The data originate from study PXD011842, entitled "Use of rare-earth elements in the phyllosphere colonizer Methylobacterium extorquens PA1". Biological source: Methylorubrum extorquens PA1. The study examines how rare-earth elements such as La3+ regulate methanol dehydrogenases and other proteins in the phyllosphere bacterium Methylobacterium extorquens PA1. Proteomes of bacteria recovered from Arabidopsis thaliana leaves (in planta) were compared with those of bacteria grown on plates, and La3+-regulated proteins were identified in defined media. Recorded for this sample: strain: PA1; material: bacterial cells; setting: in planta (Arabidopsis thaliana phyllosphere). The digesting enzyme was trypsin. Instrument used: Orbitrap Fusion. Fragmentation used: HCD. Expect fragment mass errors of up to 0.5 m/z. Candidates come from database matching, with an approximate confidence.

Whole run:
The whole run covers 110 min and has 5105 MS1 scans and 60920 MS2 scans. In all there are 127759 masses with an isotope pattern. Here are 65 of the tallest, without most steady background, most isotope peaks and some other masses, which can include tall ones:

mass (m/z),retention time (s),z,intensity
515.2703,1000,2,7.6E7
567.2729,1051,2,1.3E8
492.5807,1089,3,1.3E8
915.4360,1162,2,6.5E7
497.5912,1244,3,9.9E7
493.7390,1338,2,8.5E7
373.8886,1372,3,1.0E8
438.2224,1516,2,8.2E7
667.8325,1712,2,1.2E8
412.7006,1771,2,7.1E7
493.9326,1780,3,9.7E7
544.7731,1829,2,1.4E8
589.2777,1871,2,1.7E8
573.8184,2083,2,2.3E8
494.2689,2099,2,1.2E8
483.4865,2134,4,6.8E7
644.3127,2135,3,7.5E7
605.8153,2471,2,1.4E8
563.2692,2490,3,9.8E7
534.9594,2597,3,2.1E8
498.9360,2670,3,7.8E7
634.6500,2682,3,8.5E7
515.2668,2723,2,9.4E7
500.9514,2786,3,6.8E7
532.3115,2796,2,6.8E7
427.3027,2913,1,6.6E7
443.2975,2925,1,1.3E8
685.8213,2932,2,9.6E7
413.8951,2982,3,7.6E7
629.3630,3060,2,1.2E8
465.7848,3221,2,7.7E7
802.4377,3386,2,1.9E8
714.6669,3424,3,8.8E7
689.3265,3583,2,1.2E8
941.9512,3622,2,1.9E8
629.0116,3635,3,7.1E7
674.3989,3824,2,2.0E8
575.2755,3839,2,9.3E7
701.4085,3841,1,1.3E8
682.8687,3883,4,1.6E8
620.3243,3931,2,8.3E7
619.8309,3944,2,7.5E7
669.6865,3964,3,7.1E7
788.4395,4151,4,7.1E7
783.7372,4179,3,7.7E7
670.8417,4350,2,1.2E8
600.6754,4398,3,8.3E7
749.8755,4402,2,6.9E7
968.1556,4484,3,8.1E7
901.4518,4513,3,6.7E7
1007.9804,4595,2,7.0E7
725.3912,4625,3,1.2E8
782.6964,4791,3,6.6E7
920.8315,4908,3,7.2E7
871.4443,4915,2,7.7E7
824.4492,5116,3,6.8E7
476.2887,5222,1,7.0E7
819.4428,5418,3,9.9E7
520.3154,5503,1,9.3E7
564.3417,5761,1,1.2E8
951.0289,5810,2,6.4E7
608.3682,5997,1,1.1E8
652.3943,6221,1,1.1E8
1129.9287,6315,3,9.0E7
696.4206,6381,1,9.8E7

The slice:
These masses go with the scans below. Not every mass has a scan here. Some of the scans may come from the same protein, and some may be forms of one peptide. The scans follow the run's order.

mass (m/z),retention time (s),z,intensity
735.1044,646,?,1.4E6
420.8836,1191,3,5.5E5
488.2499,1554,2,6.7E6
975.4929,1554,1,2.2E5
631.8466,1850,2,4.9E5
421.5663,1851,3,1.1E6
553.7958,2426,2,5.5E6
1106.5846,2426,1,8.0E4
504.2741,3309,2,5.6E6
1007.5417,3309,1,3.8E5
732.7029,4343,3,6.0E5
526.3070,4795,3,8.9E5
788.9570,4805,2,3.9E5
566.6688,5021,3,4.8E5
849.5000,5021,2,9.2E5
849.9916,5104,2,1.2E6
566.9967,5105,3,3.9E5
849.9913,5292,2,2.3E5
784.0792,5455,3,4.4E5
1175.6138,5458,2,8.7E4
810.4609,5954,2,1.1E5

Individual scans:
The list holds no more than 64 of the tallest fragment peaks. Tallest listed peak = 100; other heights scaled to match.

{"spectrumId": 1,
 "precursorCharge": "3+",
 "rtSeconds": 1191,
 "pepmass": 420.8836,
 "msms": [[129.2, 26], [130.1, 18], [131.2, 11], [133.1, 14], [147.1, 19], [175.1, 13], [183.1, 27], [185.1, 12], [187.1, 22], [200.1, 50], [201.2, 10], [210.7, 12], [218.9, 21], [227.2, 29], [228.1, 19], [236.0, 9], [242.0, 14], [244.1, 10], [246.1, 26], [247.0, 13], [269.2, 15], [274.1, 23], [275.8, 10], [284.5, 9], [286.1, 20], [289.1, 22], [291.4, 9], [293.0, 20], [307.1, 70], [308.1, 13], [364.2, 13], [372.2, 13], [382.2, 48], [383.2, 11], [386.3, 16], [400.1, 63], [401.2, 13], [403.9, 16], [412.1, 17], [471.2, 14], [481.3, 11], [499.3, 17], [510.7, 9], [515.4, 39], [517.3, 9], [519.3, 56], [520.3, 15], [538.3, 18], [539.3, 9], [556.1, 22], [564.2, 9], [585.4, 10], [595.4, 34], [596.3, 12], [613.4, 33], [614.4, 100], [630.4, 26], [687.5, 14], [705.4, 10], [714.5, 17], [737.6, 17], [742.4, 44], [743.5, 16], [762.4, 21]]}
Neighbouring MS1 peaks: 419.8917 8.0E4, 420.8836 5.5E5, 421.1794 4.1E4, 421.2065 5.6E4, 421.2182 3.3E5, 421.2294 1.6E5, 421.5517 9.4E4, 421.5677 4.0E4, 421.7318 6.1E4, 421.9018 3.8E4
Fragment assignments:
y1	147.1
y4	519.3
y6	705.4
y7	762.4
b2	286.1
b3	400.1
b4	499.3
b6	613.4
b7	742.4
y2-H2O	289.1
b4-H2O	481.3
y2 or b6++	307.1
b3 isotope	401.2
y4 isotope	520.3
b7 isotope	743.5
Sequences that fit:
1. ERNVGGEVLC[Carbamidomethyl]K: 99%
Protein: Small ribosomal subunit protein uS8 (rpsH, A0A1S1PAI5, Methylorubrum extorquens)

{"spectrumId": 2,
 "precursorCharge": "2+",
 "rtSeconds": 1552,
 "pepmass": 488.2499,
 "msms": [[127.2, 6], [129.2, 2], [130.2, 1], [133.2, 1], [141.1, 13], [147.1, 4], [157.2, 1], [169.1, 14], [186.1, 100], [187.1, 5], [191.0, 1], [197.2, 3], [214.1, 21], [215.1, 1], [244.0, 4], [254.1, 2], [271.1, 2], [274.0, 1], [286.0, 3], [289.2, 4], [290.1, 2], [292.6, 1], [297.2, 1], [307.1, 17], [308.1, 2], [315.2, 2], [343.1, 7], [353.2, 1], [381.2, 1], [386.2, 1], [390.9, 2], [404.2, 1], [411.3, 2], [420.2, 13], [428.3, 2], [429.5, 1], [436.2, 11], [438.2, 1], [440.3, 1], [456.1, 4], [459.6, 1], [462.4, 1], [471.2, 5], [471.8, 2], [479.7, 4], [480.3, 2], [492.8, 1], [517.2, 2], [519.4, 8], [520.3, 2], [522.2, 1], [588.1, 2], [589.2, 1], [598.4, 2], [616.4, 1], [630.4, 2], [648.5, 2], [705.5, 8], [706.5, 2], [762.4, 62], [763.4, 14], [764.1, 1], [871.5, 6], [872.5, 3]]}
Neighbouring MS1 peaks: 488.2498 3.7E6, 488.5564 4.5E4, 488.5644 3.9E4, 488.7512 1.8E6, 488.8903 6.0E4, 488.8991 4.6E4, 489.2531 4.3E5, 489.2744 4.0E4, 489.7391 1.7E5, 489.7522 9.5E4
Relative to scan 1, this peptide measures about 285.14 Da lighter. The peaks in common include scan 1's y1, y4, y6 and y7. Moved by the same mass: that scan's b4 to 214.1 (b2 here).
Fragment assignments:
y1	147.1
y2	307.1
y3	420.2
y4	519.4
y5	648.5
y6	705.5
y7	762.4
b2	214.1
b3	271.1
y1-H2O	129.2
y2-H2O	289.2
y5-H2O	630.4
b2-NH3	197.2
a2	186.1
y4 isotope	520.3
y6 isotope	706.5
y7 isotope	763.4
Sequences that fit:
1. NVGGEVLC[Carbamidomethyl]K: 99%
Protein: Small ribosomal subunit protein uS8 (rpsH, A0A1S1PAI5, Methylorubrum extorquens)

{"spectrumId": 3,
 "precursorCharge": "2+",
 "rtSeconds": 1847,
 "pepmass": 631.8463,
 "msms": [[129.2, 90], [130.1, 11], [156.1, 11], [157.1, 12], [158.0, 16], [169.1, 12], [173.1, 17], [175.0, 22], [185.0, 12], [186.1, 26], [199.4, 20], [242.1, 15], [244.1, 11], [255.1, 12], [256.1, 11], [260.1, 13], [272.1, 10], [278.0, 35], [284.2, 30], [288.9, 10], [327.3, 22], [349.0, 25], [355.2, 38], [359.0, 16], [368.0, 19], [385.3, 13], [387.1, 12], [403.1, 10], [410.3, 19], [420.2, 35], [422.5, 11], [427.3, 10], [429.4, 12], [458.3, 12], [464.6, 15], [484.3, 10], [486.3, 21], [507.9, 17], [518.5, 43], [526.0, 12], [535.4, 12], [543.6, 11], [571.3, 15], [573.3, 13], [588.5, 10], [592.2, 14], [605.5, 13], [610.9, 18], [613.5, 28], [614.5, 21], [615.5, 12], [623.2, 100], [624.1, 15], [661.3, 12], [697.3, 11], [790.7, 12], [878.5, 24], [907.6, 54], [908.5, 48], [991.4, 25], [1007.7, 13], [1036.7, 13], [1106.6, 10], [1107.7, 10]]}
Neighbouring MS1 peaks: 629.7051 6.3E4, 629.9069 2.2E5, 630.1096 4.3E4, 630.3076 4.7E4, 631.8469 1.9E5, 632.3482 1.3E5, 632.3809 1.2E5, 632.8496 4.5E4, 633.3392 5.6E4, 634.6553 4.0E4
Fragment assignments:
y1	175.0
y2	272.1
y3	385.3
y5	571.3
y10	1106.6
b8	878.5
b9	991.4
y1-H2O	157.1
y1-NH3	158.0
y2-NH3	255.1
a1	129.2
prec-H2O++	623.2
Sequences that fit:
1. RVYSSVGELPR: 99%
Protein: Small ribosomal subunit protein uS8 (rpsH, A0A1S1PAI5, Methylorubrum extorquens)

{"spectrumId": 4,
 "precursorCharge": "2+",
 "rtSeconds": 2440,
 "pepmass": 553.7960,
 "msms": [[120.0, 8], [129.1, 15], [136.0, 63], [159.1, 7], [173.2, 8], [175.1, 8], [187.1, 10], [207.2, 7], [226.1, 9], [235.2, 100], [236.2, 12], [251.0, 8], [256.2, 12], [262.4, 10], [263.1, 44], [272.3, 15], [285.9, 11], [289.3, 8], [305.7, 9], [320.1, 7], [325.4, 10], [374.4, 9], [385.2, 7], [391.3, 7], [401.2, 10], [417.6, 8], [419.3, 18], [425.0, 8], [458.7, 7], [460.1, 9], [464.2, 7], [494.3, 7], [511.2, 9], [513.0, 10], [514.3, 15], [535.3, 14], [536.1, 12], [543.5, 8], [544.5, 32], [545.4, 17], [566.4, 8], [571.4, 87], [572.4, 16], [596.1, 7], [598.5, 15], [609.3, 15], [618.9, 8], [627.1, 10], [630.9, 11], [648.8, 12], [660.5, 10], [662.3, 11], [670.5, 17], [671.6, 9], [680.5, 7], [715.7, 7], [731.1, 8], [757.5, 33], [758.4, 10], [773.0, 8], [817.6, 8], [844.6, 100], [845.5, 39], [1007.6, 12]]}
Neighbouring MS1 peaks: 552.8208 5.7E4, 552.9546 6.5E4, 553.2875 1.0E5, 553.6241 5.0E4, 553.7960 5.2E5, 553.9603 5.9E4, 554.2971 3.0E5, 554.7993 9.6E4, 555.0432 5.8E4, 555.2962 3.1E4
Compared with scan 3, the neutral mass is about 156.10 Da lighter. The peaks in common include that scan's y1, y2, y3 and y5.
Fragment assignments:
y1	175.1
y2	272.3
y3	385.2
y4	514.3
y5	571.4
y6	670.5
y7	757.5
y8	844.6
y9	1007.6
b2	263.1
b4-H2O	419.3
b8-H2O	817.6
a2	235.2
prec-H2O++	544.5
Y immonium	136.0
y5 isotope	572.4
y6 isotope	671.6
y7 isotope	758.4
y8 isotope	845.5
Sequences that fit:
1. VYSSVGELPR: 99%
Protein: Small ribosomal subunit protein uS8 (rpsH, A0A1S1PAI5, Methylorubrum extorquens)

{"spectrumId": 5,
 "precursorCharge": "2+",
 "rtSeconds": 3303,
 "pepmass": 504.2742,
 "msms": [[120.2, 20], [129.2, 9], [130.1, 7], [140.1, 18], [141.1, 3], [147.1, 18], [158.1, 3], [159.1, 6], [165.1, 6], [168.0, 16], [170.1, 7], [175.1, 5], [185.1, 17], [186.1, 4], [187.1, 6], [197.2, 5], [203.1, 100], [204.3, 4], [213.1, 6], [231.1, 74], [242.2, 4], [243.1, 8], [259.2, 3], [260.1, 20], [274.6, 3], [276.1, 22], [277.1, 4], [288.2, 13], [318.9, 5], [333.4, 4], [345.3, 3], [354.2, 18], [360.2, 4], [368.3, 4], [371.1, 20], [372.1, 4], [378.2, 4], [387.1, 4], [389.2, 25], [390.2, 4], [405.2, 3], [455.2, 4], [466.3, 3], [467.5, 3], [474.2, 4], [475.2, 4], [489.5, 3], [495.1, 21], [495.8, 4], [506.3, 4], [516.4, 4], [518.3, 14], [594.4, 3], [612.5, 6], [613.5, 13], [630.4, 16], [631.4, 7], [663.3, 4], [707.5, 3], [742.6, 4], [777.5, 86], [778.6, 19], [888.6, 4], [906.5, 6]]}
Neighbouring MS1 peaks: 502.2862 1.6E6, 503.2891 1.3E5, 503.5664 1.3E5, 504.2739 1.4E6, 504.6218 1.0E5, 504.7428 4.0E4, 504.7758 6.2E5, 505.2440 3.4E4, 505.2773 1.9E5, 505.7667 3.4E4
Fragment assignments:
y1	147.1
y2	260.1
y3	389.2
y5	630.4
y6	777.5
y7	906.5
b2	231.1
b3	378.2
b4	506.3
y1-H2O	129.2
y2-H2O	242.2
b2-H2O	213.1
b3-H2O	360.2
a2	203.1
prec-H2O++	495.1
F immonium	120.2
y3 isotope	390.2
y5 isotope	631.4
y6 isotope	778.6
Sequences that fit:
1. TEFQIELK: 99%
Protein: Small ribosomal subunit protein uS8 (rpsH, A0A1S1PAI5, Methylorubrum extorquens)

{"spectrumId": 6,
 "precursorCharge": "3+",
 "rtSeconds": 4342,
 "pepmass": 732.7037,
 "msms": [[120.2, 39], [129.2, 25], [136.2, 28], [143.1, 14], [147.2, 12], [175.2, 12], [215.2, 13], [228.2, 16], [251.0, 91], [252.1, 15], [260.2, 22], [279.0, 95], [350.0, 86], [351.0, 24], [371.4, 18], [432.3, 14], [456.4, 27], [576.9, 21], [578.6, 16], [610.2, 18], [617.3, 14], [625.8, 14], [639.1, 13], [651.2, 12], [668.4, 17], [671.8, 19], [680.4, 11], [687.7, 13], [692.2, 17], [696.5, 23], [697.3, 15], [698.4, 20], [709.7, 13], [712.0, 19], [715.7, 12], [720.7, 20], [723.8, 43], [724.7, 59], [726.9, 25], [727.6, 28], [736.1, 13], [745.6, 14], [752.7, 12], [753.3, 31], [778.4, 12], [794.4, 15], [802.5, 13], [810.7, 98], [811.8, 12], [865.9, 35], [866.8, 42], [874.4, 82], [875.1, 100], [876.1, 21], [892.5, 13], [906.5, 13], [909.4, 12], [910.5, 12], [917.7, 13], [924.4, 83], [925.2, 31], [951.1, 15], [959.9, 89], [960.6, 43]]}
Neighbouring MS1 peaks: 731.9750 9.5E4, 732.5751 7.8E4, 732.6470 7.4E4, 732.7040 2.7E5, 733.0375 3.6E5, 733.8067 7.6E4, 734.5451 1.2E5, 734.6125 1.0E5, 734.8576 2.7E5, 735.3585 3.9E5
Relative to scan 5, this peptide measures about 1188.56 Da heavier. Recurring here: that scan's y1, y2 and y7.
Fragment assignments:
y1	147.2
y2	260.2
y7	906.5
y12++	696.5
y13++	753.3
y14++	810.7
y15++	874.4
y16++	924.4
b2	279.0
b3	350.0
b6	692.2
a2	251.0
y17++ or b17-H2O++	959.9
prec-H2O+++	726.9
F immonium	120.2
b3 isotope	351.0
Sequences that fit:
1. DYAVQDLGNGRTEFQIELK: 99%
Protein: Small ribosomal subunit protein uS8 (rpsH, A0A1S1PAI5, Methylorubrum extorquens)

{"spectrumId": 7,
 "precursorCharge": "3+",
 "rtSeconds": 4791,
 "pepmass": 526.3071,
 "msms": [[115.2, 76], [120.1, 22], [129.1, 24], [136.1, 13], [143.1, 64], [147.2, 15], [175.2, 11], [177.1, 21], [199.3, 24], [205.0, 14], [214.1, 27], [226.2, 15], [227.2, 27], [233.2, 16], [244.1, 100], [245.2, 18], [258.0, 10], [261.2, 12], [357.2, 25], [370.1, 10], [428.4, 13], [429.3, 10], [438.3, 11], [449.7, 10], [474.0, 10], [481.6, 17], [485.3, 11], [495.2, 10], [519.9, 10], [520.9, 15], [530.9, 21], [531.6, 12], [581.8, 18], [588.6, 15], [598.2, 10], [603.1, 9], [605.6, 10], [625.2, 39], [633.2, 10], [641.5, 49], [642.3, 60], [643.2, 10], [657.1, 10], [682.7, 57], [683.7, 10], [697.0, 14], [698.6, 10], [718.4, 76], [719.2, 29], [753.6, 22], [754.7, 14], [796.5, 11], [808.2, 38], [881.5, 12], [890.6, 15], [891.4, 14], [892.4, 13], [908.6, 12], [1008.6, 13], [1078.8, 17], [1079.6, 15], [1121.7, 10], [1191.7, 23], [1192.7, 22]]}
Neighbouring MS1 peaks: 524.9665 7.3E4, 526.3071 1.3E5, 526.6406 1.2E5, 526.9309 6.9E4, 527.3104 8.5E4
Fragment assignments:
y1	147.2
y2	244.1
y3	357.2
y8	890.6
y9++	481.6
y10++	530.9
y11++	581.8
y12++	625.2
y13++	682.7
y14++	718.4
y15++	753.6
b2	143.1
b3	214.1
b7-H2O	598.2
Sequences that fit:
1. AAADSTVAHLLGIIPK: 99%
Protein: Sodium:dicarboxylate symporter (DAACS family) (dctA, A0A2N9ASK7, Methylorubrum extorquens)

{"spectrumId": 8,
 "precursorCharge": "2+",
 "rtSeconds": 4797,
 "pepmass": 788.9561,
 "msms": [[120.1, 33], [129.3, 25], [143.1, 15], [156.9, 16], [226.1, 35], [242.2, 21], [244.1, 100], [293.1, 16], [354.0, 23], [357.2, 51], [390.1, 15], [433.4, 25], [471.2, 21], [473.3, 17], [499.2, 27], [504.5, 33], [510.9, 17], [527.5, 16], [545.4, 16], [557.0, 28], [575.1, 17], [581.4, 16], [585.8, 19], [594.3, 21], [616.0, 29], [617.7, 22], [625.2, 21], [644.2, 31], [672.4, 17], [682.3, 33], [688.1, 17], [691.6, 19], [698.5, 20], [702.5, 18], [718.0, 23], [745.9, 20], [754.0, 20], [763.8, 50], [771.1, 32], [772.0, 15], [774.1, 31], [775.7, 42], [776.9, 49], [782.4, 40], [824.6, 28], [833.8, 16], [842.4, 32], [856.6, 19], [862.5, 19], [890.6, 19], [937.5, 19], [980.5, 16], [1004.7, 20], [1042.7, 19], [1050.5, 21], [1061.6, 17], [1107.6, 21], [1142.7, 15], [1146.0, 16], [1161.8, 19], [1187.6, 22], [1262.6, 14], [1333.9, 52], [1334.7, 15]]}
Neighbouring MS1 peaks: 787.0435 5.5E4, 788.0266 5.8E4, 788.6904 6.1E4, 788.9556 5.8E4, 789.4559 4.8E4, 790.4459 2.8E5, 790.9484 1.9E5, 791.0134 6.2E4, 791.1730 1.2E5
Same neutral mass as scan 7, in a different charge state and at about the same time. The peaks in common include that scan's b2, y2, y3, y8, y11++, y13++ and y14++.
Fragment assignments:
y2	244.1
y3	357.2
y5	527.5
y8	890.6
y11	1161.8
y11++	581.4
y13++	682.3
y14++	718.0
b2	143.1
b9	824.6
b10	937.5
b11	1050.5
b12	1107.6
b14	1333.9
y2-H2O	226.1
b6-H2O	499.2
b14 isotope	1334.7
Sequences that fit:
1. AAADSTVAHLLGIIPK: 99%
Protein: Sodium:dicarboxylate symporter (DAACS family) (dctA, A0A2N9ASK7, Methylorubrum extorquens)

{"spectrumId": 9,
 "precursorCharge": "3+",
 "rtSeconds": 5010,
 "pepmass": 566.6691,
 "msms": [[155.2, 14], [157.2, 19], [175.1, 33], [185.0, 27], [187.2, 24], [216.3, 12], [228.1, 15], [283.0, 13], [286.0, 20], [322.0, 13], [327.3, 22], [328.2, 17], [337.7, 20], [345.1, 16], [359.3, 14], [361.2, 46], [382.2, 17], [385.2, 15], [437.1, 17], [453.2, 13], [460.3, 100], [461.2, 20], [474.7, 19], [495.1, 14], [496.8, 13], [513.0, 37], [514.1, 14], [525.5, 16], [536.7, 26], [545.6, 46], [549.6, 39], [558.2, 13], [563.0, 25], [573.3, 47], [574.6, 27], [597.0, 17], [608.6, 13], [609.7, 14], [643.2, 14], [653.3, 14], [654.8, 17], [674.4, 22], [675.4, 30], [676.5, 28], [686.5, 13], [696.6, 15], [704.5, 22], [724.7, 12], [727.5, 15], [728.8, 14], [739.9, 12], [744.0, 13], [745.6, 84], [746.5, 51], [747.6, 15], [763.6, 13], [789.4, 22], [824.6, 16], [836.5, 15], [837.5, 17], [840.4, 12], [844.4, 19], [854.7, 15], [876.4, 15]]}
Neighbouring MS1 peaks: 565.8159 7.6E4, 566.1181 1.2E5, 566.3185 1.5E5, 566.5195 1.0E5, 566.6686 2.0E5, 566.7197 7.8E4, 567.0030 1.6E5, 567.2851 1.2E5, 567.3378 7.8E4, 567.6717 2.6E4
Fragment assignments:
y1	175.1
y3	361.2
y4	460.3
y5	573.3
y6	674.4
y7	745.6
y8	844.4
y11++	536.7
b2	185.0
b3	286.0
b11++	513.0
b4-H2O	382.2
y4 isotope	461.2
y7 isotope	746.5
Sequences that fit:
1. ALTNLIGNGVATIVVSR: 99%
Protein: Sodium:dicarboxylate symporter (DAACS family) (dctA, A0A2N9ASK7, Methylorubrum extorquens)

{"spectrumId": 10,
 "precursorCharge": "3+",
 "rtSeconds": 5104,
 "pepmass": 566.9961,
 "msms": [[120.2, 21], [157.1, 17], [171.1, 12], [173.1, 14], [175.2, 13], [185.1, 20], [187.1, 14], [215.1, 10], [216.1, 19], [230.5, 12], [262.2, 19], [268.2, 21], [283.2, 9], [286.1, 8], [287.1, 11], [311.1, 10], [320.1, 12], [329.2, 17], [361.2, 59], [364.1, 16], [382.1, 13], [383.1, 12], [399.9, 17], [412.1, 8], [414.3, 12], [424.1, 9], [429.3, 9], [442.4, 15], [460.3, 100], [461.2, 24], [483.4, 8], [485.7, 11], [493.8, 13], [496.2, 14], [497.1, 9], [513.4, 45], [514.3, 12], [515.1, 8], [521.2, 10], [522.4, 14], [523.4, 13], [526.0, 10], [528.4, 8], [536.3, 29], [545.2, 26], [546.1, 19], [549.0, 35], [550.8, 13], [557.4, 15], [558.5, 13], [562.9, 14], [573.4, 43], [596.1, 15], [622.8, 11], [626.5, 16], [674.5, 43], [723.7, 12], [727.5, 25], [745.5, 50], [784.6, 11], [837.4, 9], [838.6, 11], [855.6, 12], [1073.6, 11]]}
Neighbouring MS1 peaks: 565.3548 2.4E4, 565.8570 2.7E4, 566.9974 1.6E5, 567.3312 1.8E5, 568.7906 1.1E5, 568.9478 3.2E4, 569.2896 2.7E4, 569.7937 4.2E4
Compared with scan 9, the neutral mass is about 0.98 Da heavier. Shared peaks include that scan's b2, b3, y1, y3, y4, y5, y6 and y7.
Fragment assignments:
y1	175.2
y2	262.2
y3	361.2
y4	460.3
y5	573.4
y6	674.5
y7	745.5
y11	1073.6
b2	185.1
b3	286.1
b6	626.5
b8++	399.9
b9	855.6
y7-H2O	727.5
b3-H2O	268.2
b5-NH3	496.2
a2 or y1-H2O	157.1
y4-H2O or y9-H2O++	442.4
b5 or b11++	513.4
y4 isotope	461.2
Sequences that fit:
1. ALTNLIGN[Deamidated]GVATIVVSR: 95%
Protein: Sodium:dicarboxylate symporter (DAACS family) (dctA, A0A2N9ASK7, Methylorubrum extorquens)

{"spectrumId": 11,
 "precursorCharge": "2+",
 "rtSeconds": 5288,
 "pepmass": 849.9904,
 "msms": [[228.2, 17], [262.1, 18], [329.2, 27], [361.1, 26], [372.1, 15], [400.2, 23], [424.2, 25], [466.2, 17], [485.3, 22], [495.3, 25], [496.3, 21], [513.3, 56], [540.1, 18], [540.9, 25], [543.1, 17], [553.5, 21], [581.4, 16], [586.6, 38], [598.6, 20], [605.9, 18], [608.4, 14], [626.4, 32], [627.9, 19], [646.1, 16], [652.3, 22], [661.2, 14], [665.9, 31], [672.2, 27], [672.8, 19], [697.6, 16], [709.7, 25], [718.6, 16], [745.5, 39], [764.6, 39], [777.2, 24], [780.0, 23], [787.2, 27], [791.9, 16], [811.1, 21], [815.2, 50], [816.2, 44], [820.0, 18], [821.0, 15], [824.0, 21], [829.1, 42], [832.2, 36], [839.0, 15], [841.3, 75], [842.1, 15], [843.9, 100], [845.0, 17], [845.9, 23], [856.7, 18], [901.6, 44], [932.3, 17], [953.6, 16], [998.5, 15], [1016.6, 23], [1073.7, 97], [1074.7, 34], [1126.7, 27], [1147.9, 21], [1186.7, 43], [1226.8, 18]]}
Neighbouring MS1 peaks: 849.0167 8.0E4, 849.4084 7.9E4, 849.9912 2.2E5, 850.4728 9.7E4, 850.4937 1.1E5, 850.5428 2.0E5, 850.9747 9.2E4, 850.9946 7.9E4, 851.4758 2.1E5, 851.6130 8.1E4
Same neutral mass as scan 10, at another charge, but 3 min later. Recurring here: scan 10's b6, y2, y3, y7 and y11.
Fragment assignments:
y2	262.1
y3	361.1
y7	745.5
y9	901.6
y10	1016.6
y11	1073.7
y12	1186.7
b4	400.2
b5	513.3
b6	626.4
b12	1126.7
b5-H2O	495.3
b6-H2O	608.4
a5	485.3
prec-H2O++	841.3
y11 isotope	1074.7
Sequences that fit:
1. ALTNLIGN[Deamidated]GVATIVVSR: 98%
Protein: Sodium:dicarboxylate symporter (DAACS family) (dctA, A0A2N9ASK7, Methylorubrum extorquens)

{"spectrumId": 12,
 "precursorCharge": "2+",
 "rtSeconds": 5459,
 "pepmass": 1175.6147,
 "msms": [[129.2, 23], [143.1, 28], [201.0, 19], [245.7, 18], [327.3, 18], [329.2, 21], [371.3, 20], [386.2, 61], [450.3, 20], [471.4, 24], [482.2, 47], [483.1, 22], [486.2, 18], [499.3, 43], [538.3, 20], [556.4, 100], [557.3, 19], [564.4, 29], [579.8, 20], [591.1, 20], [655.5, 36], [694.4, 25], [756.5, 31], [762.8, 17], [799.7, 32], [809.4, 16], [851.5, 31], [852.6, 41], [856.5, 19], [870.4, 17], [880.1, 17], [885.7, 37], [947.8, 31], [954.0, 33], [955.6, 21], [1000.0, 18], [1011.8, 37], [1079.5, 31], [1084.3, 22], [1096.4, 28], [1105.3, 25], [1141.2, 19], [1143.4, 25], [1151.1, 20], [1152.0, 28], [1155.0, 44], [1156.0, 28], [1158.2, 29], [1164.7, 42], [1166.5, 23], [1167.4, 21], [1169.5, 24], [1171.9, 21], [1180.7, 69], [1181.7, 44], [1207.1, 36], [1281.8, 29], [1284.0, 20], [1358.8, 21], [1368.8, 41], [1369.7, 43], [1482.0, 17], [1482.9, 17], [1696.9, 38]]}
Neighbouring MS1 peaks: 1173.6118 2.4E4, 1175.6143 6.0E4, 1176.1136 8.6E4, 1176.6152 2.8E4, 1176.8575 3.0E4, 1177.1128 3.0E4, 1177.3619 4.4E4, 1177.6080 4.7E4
Fragment assignments:
y4	482.2
y7	799.7
y9	955.6
y11	1180.7
y11++	591.1
y12	1281.8
y13	1368.8
y14	1482.0
y20++	1011.8
b1	143.1
b3	329.2
b4	386.2
b5	499.3
b6	556.4
b7	655.5
b8	756.5
y3-H2O	327.3
b6-H2O	538.3
b9-H2O	851.5
a5	471.4
prec-H2O++	1166.5
b6 isotope	557.3
y11 isotope	1181.7
y13 isotope	1369.7
y14 isotope	1482.9
Sequences that fit:
1. [Carbamyl]-VADGLGVTIISTPQGVMADHVAR: 90%
Protein: Small ribosomal subunit protein uS8 (rpsH, A0A1S1PAI5, Methylorubrum extorquens)

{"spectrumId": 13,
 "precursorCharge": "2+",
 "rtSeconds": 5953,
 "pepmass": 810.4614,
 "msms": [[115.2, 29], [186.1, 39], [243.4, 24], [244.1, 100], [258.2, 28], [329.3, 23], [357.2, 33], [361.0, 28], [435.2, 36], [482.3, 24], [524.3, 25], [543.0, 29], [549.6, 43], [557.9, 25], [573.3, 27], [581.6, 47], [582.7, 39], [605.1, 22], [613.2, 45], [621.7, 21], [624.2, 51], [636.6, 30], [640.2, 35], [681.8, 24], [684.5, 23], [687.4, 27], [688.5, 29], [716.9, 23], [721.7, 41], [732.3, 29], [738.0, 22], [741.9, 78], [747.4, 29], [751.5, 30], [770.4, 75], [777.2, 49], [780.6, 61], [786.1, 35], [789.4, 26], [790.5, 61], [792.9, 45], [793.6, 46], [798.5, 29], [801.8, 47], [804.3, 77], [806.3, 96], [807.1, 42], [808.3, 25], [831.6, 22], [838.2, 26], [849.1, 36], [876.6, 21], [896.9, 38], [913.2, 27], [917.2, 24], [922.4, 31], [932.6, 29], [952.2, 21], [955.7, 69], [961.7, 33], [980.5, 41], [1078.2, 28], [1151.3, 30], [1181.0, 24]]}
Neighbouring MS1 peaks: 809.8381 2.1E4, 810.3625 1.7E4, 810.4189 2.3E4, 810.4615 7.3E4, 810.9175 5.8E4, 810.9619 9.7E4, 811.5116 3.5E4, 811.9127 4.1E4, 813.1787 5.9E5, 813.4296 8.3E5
Fragment assignments: nothing assigned
Sequences that fit: not identified

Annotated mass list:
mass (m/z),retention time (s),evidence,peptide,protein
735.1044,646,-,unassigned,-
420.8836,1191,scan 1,ERNVGGEVLC[Carbamidomethyl]K,rpsH
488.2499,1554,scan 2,NVGGEVLC[Carbamidomethyl]K,rpsH
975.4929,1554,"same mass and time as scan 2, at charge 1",NVGGEVLC[Carbamidomethyl]K,rpsH
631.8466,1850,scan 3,RVYSSVGELPR,rpsH
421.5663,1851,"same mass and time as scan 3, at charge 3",RVYSSVGELPR,rpsH
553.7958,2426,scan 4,VYSSVGELPR,rpsH
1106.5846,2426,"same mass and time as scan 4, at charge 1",VYSSVGELPR,rpsH
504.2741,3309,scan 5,TEFQIELK,rpsH
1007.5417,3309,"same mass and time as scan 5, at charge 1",TEFQIELK,rpsH
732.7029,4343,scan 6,DYAVQDLGNGRTEFQIELK,rpsH
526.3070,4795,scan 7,AAADSTVAHLLGIIPK,dctA
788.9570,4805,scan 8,AAADSTVAHLLGIIPK,dctA
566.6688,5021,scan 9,ALTNLIGNGVATIVVSR,dctA
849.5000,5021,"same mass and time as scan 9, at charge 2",ALTNLIGNGVATIVVSR,dctA
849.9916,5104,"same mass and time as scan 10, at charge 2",ALTNLIGN[Deamidated]GVATIVVSR,dctA
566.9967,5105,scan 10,ALTNLIGN[Deamidated]GVATIVVSR,dctA
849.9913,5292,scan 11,ALTNLIGN[Deamidated]GVATIVVSR,dctA
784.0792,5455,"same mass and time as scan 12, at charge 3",[Carbamyl]-VADGLGVTIISTPQGVMADHVAR,rpsH
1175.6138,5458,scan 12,[Carbamyl]-VADGLGVTIISTPQGVMADHVAR,rpsH
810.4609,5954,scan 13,unassigned,-

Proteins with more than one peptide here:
- Scans 1, 2, 3, 4, 5, 6 and 12: 7 peptides of Small ribosomal subunit protein uS8 (rpsH, A0A1S1PAI5, Methylorubrum extorquens). These scans cover residues 47-65 and 85-129 of its 131 residues.
- Scans 7, 8, 9, 10 and 11: 2 peptides of Sodium:dicarboxylate symporter (DAACS family) (dctA, A0A2N9ASK7, Methylorubrum extorquens). These scans cover residues 140-155 and 402-418 of its 465 residues.